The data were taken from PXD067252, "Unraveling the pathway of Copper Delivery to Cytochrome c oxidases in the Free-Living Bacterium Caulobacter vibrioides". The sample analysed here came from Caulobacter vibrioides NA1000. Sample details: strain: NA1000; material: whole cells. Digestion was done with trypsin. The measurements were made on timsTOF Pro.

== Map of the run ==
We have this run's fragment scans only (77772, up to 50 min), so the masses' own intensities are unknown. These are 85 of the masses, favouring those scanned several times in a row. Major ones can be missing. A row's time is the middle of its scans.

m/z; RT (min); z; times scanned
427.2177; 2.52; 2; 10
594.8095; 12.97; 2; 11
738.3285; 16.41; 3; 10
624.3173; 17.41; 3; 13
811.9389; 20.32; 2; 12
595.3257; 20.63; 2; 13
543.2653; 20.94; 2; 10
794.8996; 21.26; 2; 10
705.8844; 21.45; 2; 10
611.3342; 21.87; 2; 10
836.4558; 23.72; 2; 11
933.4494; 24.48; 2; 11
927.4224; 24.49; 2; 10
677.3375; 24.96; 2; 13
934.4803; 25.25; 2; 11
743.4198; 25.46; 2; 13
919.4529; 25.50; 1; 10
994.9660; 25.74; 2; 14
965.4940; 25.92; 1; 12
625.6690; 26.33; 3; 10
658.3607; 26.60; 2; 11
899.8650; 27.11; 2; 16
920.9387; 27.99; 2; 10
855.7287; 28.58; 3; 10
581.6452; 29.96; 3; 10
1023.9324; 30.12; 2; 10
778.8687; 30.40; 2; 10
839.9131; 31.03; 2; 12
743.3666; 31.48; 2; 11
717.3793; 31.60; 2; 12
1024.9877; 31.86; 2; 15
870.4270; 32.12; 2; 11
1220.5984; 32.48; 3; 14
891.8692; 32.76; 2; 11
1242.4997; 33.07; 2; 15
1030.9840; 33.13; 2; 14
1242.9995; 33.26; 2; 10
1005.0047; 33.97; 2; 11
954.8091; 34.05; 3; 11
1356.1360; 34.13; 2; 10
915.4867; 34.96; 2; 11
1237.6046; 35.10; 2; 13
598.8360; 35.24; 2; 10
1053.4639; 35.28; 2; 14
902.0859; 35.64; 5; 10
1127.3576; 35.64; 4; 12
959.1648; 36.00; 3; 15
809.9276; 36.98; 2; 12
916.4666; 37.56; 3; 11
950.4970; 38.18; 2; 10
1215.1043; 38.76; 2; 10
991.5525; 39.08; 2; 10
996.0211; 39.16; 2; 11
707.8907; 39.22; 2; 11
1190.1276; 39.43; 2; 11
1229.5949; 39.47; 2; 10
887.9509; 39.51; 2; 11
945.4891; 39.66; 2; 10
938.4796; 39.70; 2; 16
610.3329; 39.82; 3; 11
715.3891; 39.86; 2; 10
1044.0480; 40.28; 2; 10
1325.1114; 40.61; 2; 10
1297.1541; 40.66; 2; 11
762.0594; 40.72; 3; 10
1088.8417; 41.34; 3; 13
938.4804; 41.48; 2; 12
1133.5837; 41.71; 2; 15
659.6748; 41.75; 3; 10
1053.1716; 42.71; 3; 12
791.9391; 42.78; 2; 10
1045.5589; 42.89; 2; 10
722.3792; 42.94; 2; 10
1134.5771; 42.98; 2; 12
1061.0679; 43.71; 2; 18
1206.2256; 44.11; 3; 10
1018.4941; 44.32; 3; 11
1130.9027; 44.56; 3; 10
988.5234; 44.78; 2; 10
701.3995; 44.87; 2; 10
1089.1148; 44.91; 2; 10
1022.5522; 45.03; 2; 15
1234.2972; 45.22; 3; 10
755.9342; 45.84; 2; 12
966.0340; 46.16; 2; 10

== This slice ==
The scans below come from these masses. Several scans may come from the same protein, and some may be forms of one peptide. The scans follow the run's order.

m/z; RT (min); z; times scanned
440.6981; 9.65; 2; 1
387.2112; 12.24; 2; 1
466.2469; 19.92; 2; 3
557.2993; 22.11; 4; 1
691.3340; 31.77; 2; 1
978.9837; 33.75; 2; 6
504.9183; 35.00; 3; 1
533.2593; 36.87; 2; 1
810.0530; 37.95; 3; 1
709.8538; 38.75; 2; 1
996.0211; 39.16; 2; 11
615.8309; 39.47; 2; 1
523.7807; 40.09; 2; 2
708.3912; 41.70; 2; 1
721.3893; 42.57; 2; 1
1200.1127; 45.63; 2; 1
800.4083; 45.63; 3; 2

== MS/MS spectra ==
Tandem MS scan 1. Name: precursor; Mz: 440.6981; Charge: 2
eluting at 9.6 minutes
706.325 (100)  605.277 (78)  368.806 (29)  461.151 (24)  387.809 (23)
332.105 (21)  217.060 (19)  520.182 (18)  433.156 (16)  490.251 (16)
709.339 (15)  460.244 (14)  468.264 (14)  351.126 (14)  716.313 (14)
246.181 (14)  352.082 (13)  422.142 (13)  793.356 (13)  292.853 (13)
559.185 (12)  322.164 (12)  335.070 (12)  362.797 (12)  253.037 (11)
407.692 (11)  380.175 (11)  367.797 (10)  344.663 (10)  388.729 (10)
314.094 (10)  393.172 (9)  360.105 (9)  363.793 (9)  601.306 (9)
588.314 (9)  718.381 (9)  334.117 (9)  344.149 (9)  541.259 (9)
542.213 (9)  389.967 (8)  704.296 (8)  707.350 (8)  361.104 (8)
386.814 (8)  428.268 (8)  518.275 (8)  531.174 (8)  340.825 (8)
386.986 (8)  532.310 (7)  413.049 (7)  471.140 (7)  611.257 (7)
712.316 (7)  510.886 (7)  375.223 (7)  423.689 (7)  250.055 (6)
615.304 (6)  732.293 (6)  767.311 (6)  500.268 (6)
Explained peaks: y2 +VK at 246.18, y3 +E at 375.22, y4 +D at 490.25, y5 +D at 605.28, y6 +T at 706.33, y7 +S at 793.36, y6-H2O++ at 344.66, int. DDE at 360.11, int. TDDE at 461.15
Rank 1: SSTDDEVK, probability 0.99

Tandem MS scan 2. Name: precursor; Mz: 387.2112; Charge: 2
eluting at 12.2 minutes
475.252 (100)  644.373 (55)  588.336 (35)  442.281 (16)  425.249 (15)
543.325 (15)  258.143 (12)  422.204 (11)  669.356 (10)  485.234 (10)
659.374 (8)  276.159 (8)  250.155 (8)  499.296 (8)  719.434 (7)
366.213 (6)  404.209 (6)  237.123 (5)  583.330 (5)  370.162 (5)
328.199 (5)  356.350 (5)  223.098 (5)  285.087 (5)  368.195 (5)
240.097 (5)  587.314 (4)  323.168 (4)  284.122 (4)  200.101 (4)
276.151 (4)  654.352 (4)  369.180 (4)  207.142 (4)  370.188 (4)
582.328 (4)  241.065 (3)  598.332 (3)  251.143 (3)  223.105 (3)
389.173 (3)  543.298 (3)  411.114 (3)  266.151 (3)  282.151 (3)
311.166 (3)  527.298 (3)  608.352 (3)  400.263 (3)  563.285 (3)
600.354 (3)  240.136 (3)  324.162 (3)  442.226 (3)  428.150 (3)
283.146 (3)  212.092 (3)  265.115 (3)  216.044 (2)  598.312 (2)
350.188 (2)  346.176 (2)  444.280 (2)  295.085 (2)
Explained peaks: y2 +EK at 276.16, y4 +AQ at 475.25, y5 +L at 588.34, y6 +A at 659.37, y2-H2O at 258.14
Rank 1: NALAQEK, probability 0.98

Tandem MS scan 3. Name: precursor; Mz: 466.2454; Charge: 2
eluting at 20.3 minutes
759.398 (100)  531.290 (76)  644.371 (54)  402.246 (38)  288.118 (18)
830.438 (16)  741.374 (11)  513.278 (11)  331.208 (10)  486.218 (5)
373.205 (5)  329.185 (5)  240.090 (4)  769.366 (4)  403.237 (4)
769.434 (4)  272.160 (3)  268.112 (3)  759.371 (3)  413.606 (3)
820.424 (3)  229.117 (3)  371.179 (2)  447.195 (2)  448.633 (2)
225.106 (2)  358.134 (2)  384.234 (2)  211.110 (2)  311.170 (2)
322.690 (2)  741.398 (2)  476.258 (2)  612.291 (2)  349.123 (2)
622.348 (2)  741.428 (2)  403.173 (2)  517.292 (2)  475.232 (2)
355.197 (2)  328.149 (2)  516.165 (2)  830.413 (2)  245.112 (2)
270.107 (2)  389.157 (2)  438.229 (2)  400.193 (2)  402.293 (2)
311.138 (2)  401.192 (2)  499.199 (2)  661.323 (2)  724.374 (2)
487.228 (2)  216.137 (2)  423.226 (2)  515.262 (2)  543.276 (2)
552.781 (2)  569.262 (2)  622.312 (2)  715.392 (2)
Explained peaks: y3 +GVR at 331.21, y4 +A at 402.25, y5 +E at 531.29, y6 +I at 644.37, y6++ at 322.69, y7 +D at 759.40, y8 +A at 830.44, b3 +TAD at 288.12, y4-H2O at 384.23, y5-H2O at 513.28, y7-H2O at 741.40, b3-H2O at 270.11, int. DI at 229.12
Rank 1: TADIEAGVR, probability 0.99

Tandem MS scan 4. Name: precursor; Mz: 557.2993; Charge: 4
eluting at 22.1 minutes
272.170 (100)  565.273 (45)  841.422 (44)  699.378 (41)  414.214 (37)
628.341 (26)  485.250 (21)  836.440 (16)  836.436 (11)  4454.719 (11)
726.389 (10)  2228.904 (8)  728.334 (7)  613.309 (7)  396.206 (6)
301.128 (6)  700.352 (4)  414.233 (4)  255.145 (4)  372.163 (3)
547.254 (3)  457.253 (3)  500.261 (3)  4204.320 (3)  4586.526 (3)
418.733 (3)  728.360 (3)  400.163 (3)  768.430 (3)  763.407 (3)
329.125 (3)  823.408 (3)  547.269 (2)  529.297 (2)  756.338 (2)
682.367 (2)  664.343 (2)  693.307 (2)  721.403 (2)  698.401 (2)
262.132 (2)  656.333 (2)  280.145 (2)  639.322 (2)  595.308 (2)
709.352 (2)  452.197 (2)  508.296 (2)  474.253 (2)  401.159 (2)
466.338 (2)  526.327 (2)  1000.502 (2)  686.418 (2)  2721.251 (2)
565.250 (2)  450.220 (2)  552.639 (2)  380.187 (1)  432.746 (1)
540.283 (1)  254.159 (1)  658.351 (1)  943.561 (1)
Explained peaks: none made
Rank 1: unidentified
Some peaks fit a peptide that may have been co-isolated: LYHAAGLDPR (2+, m/z 556.80): y2 at 272.17, b3 at 414.21, b4 at 485.25, b6 at 613.31, y6 at 628.34, y7 at 699.38, b7 at 726.39, y8 at 836.44, b8 at 841.42

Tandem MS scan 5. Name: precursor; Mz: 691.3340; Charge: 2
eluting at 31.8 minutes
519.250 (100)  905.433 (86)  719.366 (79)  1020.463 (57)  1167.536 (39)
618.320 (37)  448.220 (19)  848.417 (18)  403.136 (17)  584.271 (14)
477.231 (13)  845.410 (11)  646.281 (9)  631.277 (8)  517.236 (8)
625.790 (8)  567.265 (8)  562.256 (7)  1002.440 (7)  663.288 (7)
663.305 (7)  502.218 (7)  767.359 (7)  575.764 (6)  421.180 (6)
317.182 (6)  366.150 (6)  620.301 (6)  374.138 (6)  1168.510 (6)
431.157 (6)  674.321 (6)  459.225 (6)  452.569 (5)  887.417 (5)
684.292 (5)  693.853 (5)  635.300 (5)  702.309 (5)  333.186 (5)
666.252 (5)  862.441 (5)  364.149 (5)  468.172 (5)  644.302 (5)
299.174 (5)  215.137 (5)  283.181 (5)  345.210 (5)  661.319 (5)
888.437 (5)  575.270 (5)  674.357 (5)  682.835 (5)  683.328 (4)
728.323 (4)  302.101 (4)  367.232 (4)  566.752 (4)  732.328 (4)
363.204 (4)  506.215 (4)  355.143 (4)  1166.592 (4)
Explained peaks: y3 +ASR at 333.19, y4 +D at 448.22, y5 +A at 519.25, y6 +V at 618.32, y7 +T at 719.37, y8 +E at 848.42, y9 +G at 905.43, y10 +D at 1020.46, y11 +F at 1167.54, y11++ at 584.27, b2 +LT at 215.14, b4 +FD at 477.23, b6 +GE at 663.31, y5-NH3 at 502.22, y9-H2O at 887.42, y10-H2O at 1002.44, y11-H2O++ at 575.27, y11-NH3++ at 575.76, y12-H2O++ at 625.79, b4-H2O at 459.23, b8-H2O at 845.41, a6 at 635.30, int. DGE at 302.10, int. TFD at 364.15
Rank 1: LTFDGETVADASR, probability 0.99

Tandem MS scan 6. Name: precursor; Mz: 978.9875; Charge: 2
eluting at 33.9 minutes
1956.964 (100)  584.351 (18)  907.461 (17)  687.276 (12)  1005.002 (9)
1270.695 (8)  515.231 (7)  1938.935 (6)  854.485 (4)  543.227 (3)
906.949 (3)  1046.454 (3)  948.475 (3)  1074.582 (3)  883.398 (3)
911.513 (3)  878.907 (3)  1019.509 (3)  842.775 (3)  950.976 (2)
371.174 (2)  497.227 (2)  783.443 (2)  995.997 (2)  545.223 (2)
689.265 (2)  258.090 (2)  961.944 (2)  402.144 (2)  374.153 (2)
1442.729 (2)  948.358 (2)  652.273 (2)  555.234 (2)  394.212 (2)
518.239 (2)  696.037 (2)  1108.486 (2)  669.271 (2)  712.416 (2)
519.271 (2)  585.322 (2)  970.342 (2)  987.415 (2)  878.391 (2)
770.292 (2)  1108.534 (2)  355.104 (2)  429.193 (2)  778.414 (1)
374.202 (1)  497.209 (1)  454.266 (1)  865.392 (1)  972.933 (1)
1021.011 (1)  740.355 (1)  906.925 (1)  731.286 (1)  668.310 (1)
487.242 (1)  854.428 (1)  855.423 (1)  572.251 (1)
Explained peaks: y6 at 584.35, y7 +Q at 712.42, y8 +A at 783.44, y9 +A at 854.49, y10 +G at 911.51, y11 +Y at 1074.58, y13 +PV at 1270.70, y15 +GD at 1442.73, y16++ +L at 778.41, y18++ +PC(+57.02) at 906.95, b4 at 402.14, b5 +L at 515.23, b6 +G at 572.25, b7 +D at 687.28, b9 +PV at 883.40, b10 +Y at 1046.45, b5-H2O at 497.21, b7-H2O at 669.27, b9-H2O at 865.39, precursor at 1956.96, int. PC(+57.02)L at 371.17, int. PC(+57.02)LGD at 543.23
Rank 1: GSPC(+57.02)LGDPVYGAAQPAAAVR, probability 0.99

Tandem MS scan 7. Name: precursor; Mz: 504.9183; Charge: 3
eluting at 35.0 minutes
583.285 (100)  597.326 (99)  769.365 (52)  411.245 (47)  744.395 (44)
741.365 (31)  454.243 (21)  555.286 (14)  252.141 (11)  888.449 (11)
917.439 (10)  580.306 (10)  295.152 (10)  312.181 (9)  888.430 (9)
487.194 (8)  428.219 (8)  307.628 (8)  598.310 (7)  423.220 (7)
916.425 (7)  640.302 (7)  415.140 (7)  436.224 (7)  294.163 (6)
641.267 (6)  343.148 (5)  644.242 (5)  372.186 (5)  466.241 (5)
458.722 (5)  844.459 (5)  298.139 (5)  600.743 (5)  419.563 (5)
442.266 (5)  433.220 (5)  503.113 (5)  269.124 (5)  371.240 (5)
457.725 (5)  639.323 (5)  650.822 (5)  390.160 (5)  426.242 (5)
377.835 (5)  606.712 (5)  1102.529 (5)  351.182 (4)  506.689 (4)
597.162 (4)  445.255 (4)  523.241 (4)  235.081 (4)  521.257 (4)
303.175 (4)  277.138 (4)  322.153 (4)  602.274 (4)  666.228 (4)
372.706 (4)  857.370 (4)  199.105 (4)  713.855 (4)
Explained peaks: y2 +HR at 312.18, y3 +V at 411.25, y4 +W at 597.33, y5 +F at 744.40, y5++ at 372.71, b4 at 454.24, b5 +E at 583.29, b6 +W at 769.37, b7 +F at 916.43, b7++ at 458.72, b8 +W at 1102.53, y2-NH3 at 295.15, y4-NH3 at 580.31, y7-H2O++ at 521.26, b2-NH3 at 269.12, a6 at 741.37, int. PAE at 298.14
Rank 1: ERPAEWFWVHR, probability 0.90

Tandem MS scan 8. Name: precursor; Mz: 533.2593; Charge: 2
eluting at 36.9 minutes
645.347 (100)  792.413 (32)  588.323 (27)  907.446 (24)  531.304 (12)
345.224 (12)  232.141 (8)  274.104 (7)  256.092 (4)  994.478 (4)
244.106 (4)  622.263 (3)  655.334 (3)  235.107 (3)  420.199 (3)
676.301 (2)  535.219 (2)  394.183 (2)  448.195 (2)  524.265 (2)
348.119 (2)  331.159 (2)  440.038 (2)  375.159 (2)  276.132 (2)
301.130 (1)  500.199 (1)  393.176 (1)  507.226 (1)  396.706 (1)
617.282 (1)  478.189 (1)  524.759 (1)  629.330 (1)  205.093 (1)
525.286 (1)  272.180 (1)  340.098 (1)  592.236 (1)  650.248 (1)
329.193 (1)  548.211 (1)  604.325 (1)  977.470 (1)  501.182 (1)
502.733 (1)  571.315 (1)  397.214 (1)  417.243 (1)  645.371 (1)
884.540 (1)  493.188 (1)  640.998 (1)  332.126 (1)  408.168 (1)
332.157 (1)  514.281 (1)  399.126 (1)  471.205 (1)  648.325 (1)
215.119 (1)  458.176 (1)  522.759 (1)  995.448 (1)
Explained peaks: y2 +GR at 232.14, y3 +L at 345.22, y4 +W at 531.30, y5 +G at 588.32, y6 +G at 645.35, y7 +F at 792.41, y7++ at 396.71, y8 +D at 907.45, y9 +S at 994.48, b3 +ASD at 274.10, b5 +FG at 478.19, b6 +G at 535.22, y4-NH3 at 514.28, b3-H2O at 256.09, int. GW at 244.11, int. GGW at 301.13, int. FGGW at 448.20
Rank 1: ASDFGGWLGR, probability 0.99

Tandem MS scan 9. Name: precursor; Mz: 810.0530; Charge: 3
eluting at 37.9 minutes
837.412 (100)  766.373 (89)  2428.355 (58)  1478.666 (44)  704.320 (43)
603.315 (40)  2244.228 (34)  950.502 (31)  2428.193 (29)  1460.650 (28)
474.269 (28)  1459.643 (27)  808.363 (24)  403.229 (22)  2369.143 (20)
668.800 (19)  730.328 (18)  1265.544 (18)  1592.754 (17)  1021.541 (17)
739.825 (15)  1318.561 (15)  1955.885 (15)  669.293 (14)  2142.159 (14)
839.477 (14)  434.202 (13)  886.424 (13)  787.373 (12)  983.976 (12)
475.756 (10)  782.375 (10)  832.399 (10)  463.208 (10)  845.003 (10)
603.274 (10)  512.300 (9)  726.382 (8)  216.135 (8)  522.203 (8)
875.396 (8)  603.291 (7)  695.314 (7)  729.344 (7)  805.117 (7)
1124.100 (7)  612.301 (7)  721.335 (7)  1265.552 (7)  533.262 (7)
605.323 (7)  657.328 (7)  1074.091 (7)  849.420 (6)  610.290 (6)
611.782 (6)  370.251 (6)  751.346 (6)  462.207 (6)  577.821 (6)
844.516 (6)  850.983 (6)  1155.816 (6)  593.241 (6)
Explained peaks: y3 +VER at 403.23, y4 +A at 474.27, y5 +E at 603.32, y6 +Y at 766.37, y7 +A at 837.41, y8 +L at 950.50, y8++ at 475.76, y9 +A at 1021.54, y19++ at 983.98, b5 at 462.21, b6 +M at 593.24, b8 +SK at 808.36, b13 at 1265.54, b14++ +A at 668.80, b15++ +A at 704.32, b16 +A at 1478.67, b16++ at 739.83, b14-H2O at 1318.56, b15-H2O++ at 695.31, b16-H2O at 1460.65, b17-H2O++ at 787.37, a5 at 434.20, int. SK at 216.14
Rank 1: AGADFMSKPTGSDAAALAYEAVER, probability 0.98

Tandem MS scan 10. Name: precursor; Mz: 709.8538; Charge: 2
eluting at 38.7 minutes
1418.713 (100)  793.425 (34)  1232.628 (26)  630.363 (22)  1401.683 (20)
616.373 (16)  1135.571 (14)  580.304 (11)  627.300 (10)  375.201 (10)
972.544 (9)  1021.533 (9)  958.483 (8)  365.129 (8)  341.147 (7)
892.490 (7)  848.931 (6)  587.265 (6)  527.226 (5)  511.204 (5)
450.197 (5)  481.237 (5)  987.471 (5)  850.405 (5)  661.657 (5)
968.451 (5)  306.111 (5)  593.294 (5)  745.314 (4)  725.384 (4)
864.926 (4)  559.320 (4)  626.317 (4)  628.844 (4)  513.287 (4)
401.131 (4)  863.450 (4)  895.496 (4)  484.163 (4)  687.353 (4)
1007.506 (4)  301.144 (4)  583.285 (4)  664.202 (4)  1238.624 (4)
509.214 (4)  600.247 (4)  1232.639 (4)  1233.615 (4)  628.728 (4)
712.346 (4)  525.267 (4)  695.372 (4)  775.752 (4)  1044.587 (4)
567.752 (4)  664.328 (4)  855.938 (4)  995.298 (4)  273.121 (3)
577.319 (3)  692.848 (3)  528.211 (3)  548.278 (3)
Explained peaks: y3 +AER at 375.20, y5 +AL at 559.32, y6 +A at 630.36, y7 +Y at 793.43, y8 +V at 892.49, y9 +E at 1021.53, y10 +N at 1135.57, y11 +P at 1232.63, b4 at 527.23, b4-H2O at 509.21, precursor at 1418.71, int. PNE at 341.15
Rank 1: WPNEVYAALAER, probability 0.99

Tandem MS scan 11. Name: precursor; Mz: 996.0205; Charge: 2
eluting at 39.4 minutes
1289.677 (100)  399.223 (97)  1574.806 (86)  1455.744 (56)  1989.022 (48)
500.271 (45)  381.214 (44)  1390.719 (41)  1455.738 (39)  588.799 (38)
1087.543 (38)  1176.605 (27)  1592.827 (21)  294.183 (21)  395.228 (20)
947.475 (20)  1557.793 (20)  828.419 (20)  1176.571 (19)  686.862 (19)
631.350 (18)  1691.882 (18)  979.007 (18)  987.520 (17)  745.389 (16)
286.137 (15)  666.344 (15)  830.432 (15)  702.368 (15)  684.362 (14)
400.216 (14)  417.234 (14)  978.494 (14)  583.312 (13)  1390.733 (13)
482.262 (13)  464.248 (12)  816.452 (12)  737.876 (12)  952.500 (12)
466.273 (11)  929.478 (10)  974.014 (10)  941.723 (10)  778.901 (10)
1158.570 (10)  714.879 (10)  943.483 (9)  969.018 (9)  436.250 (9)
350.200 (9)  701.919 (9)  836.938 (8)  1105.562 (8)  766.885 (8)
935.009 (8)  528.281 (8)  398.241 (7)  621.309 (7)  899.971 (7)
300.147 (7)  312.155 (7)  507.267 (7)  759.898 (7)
Explained peaks: none made
Rank 1: no peptide assigned

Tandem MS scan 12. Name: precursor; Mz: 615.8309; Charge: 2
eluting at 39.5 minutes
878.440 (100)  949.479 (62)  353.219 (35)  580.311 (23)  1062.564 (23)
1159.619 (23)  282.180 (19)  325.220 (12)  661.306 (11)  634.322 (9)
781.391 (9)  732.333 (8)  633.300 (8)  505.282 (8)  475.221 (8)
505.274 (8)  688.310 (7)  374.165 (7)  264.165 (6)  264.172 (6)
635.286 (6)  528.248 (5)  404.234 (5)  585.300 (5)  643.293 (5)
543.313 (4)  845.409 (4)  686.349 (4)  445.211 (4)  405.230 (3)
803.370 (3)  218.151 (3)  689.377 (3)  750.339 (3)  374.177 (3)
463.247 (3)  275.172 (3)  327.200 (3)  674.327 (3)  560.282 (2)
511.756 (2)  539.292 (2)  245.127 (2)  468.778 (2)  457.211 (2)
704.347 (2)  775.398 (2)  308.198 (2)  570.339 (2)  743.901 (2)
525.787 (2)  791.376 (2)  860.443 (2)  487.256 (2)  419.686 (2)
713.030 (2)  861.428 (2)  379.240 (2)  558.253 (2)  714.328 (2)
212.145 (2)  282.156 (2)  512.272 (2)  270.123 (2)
Explained peaks: y2 +AK at 218.15, y3 +W at 404.23, y4 +T at 505.27, y5 +E at 634.32, y6 +F at 781.39, y7 +P at 878.44, y8 +A at 949.48, y9 +L at 1062.56, y10 +P at 1159.62, y10++ at 580.31, b3 +APL at 282.18, b4 +A at 353.22, y7-H2O at 860.44, y7-NH3 at 861.43, b3-H2O at 264.17, int. APFE at 445.21, int. PFET at 475.22, int. PFETWA at 732.33
Rank 1: APLAPFETWAK, probability 0.99

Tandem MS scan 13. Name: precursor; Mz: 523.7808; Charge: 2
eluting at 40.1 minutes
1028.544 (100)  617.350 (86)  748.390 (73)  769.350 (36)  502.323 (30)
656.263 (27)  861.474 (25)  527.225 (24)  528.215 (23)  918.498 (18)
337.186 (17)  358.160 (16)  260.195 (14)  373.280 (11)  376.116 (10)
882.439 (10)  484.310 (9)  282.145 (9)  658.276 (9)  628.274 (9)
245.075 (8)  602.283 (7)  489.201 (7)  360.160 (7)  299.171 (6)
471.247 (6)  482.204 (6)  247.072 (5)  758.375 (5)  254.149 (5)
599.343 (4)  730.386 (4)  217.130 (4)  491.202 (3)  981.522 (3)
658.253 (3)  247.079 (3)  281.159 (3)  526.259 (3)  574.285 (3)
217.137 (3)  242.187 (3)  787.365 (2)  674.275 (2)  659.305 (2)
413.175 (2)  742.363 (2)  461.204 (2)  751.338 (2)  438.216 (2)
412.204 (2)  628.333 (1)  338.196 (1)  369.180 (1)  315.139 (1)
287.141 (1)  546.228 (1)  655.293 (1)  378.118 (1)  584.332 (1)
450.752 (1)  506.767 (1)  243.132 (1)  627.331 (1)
Explained peaks: y2 +LK at 260.20, y3 +L at 373.28, y4 +E at 502.32, y5 +D at 617.35, y6 +M at 748.39, y7 +L at 861.47, y8 +G at 918.50, b3 +QGL at 299.17, b6 +MDE at 674.28, b7 +L at 787.37, y2-H2O at 242.19, y4-H2O at 484.31, y5-H2O at 599.34, y6-H2O at 730.39, b3-H2O at 281.16, b3-NH3 at 282.15, b4-H2O at 412.20, b5-H2O at 527.23, b5-NH3 at 528.22, b7-H2O at 769.35, b8-H2O at 882.44, int. EL at 243.13, int. DE at 245.08, int. MD at 247.07, int. DEL at 358.16, int. LMD at 360.16, int. MDE at 376.12, int. DELL at 471.25, int. LMDE at 489.20
Rank 1: QGLMDELLK, probability 0.99

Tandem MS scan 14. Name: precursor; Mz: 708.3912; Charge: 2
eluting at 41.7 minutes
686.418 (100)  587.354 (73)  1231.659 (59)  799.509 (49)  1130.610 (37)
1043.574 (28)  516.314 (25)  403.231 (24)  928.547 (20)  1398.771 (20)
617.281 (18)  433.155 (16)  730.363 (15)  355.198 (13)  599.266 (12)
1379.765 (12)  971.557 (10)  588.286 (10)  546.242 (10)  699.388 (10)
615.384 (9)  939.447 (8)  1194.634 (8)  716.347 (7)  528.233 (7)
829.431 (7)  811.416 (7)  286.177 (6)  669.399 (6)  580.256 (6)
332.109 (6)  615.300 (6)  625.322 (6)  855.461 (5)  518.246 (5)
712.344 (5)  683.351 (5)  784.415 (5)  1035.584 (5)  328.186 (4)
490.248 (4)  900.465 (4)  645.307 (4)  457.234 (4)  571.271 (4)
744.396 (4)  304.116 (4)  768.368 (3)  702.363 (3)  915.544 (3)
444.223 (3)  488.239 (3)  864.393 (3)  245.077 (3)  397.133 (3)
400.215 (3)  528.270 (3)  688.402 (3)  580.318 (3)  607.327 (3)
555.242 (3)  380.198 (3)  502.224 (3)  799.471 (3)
Explained peaks: y3 +VER at 403.23, y4 +L at 516.31, y5 +A at 587.35, y6 +V at 686.42, y7 +I at 799.51, y8 +E at 928.55, y9 +D at 1043.57, y10 +S at 1130.61, y11 +T at 1231.66, b3 +ALT at 286.18, b5 +SD at 488.24, b6 +E at 617.28, b7 +I at 730.36, b8 +V at 829.43, b9 +A at 900.47, y6-NH3 at 669.40, y11-H2O++ at 607.33, b4-H2O at 355.20, b6-H2O at 599.27, b7-H2O at 712.34, b8-H2O at 811.42, precursor-H2O++ at 699.39, int. DE at 245.08, int. TSD at 304.12, int. SDE at 332.11, int. TSDE at 433.16, int. DEIV at 457.23
Rank 1: ALTSDEIVALVER, probability 0.99

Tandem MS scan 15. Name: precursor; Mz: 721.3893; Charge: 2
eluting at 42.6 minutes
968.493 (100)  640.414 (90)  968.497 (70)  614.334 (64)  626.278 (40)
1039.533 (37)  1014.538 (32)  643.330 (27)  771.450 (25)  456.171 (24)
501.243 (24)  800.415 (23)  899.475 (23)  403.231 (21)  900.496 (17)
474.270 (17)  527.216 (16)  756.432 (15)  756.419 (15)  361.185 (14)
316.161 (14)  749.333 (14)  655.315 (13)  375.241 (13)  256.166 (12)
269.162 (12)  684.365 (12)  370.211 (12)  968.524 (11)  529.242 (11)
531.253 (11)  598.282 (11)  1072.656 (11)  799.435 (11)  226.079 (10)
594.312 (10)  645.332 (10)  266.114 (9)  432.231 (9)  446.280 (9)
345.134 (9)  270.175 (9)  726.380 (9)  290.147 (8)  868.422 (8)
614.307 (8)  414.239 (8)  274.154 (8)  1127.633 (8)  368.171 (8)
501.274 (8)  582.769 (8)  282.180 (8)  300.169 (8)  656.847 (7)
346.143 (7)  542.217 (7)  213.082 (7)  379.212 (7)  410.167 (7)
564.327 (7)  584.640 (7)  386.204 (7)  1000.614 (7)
Explained peaks: y3 +AWR at 432.23, y5 +PN at 643.33, y6 +L at 756.42, y8 +PD at 968.49, y9 +A at 1039.53, b3 +ALA at 256.17, b4 +F at 403.23, b5 +A at 474.27, b8 +PDL at 799.44, a4 at 375.24
Rank 1: ALAFAPDLPNAWR, probability 0.90
Further peaks fit a co-eluting peptide: LAMLNEMPGVLVR (2+, m/z 721.89): y6 at 640.41, y7 at 771.45, y8 at 900.50, y9 at 1014.54

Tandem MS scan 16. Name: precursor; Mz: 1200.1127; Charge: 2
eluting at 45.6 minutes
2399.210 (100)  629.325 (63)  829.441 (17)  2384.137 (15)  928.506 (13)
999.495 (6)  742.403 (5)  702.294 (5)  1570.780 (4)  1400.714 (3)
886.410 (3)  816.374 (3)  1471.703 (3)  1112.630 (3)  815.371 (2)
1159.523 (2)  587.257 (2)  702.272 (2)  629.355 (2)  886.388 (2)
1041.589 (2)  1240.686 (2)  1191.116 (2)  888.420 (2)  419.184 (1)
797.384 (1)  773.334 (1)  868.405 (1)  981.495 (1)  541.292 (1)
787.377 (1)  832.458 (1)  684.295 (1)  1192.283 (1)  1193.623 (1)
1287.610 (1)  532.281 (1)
Explained peaks: y3 +DER at 419.18, y4 +I at 532.28, y5 +P at 629.33, y6 +I at 742.40, y7 +S at 829.44, y8 +V at 928.51, y9 +I at 1041.59, y10 +A at 1112.63, y11 +Q at 1240.69, y12 +C(+57.02) at 1400.71, b6 at 587.26, b7 +D at 702.29, b8 +I at 815.37, b9 +A at 886.41, b10 +L at 999.50, b11 +C(+57.02) at 1159.52, b12 +Q at 1287.61, b14 +AI at 1471.70, b15 +V at 1570.78, b7-H2O at 684.30, b9-H2O at 868.41, b10-H2O at 981.50, a8 at 787.38, precursor-H2O++ at 1191.12, precursor at 2399.21
Rank 1: AGLETDDIALC(+57.02)QAIVSIPIDER, probability 0.99

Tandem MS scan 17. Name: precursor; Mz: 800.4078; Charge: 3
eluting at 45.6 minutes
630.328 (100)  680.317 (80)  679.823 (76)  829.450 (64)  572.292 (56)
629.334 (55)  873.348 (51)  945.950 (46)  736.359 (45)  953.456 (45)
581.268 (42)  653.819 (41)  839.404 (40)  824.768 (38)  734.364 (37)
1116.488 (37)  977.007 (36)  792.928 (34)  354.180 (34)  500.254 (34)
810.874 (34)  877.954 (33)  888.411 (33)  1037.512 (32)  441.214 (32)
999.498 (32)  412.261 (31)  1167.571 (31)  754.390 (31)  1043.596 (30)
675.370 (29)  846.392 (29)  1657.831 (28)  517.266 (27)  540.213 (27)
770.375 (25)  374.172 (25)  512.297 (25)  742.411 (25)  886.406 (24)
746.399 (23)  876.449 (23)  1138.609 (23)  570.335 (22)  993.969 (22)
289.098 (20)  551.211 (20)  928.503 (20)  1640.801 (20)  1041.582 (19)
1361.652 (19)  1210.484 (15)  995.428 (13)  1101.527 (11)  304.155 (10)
The same neutral mass as scan 16, at another charge and at about the same time. Recurring here: scan 16's b9, b10, y5, y6, y7, y8 and y9.
Explained peaks: y5 at 629.33, y6 +I at 742.41, y7 +S at 829.45, y8 +V at 928.50, y9 +I at 1041.58, y14++ at 792.93, b9 at 886.41, b10 +L at 999.50, b16 at 1657.83, y9-H2O++ at 512.30, b16-NH3 at 1640.80
Rank 1: AGLETDDIALC(+57.02)QAIVSIPIDER, probability 0.90

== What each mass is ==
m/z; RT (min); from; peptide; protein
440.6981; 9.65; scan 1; SSTDDEVK; ftsY
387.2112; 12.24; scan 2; NALAQEK; ftsY
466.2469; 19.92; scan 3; TADIEAGVR; Lipid A biosynthesis lauroyl acyltransferase (A0A0H3C8T4)
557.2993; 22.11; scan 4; unknown; -
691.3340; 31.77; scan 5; LTFDGETVADASR; Pseudouridine synthase (A0A0H3C4T0)
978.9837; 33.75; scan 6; GSPC(+57.02)LGDPVYGAAQPAAAVR; Pseudouridine synthase (A0A0H3C4T0)
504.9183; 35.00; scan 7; ERPAEWFWVHR; Lipid A biosynthesis lauroyl acyltransferase (A0A0H3C8T4)
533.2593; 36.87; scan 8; ASDFGGWLGR; Lipid A biosynthesis lauroyl acyltransferase (A0A0H3C8T4)
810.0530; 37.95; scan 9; AGADFMSKPTGSDAAALAYEAVER; ftsY
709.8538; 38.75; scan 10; WPNEVYAALAER; Lipid A biosynthesis lauroyl acyltransferase (A0A0H3C8T4)
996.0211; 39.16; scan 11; unknown; -
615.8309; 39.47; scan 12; APLAPFETWAK; NADH-dependent flavin oxidoreductase (A0A0H3CAY7)
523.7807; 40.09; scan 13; QGLMDELLK; ftsY
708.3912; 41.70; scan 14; ALTSDEIVALVER; NADH-dependent flavin oxidoreductase (A0A0H3CAY7)
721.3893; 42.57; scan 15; ALAFAPDLPNAWR; NADH-dependent flavin oxidoreductase (A0A0H3CAY7)
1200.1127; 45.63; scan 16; AGLETDDIALC(+57.02)QAIVSIPIDER; LasT-family rRNA methylase (A0A0H3CB27)
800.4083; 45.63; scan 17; AGLETDDIALC(+57.02)QAIVSIPIDER; LasT-family rRNA methylase (A0A0H3CB27)

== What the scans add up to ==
- Scans 1, 2, 9 and 13: 4 peptides of Signal recognition particle receptor FtsY (ftsY, A0A0H3CEE0). These scans cover residues 76-83, 163-186, 207-215 and 242-248 of its 313 residues.
- Scans 3, 7, 8 and 10: 4 peptides of Lipid A biosynthesis lauroyl acyltransferase (CCNA_02333, A0A0H3C8T4). These scans cover residues 36-45, 263-271, 283-293 and 295-306 of its 314 residues.
- Scans 5 and 6: 2 peptides of Pseudouridine synthase (CCNA_00485, A0A0H3C4T0). These scans cover residues 65-77 and 274-293 of its 342 residues.
- Scans 12, 14 and 15: 3 peptides of NADH-dependent flavin oxidoreductase (CCNA_03179, A0A0H3CAY7). These scans cover residues 84-94, 144-156 and 340-352 of its 425 residues.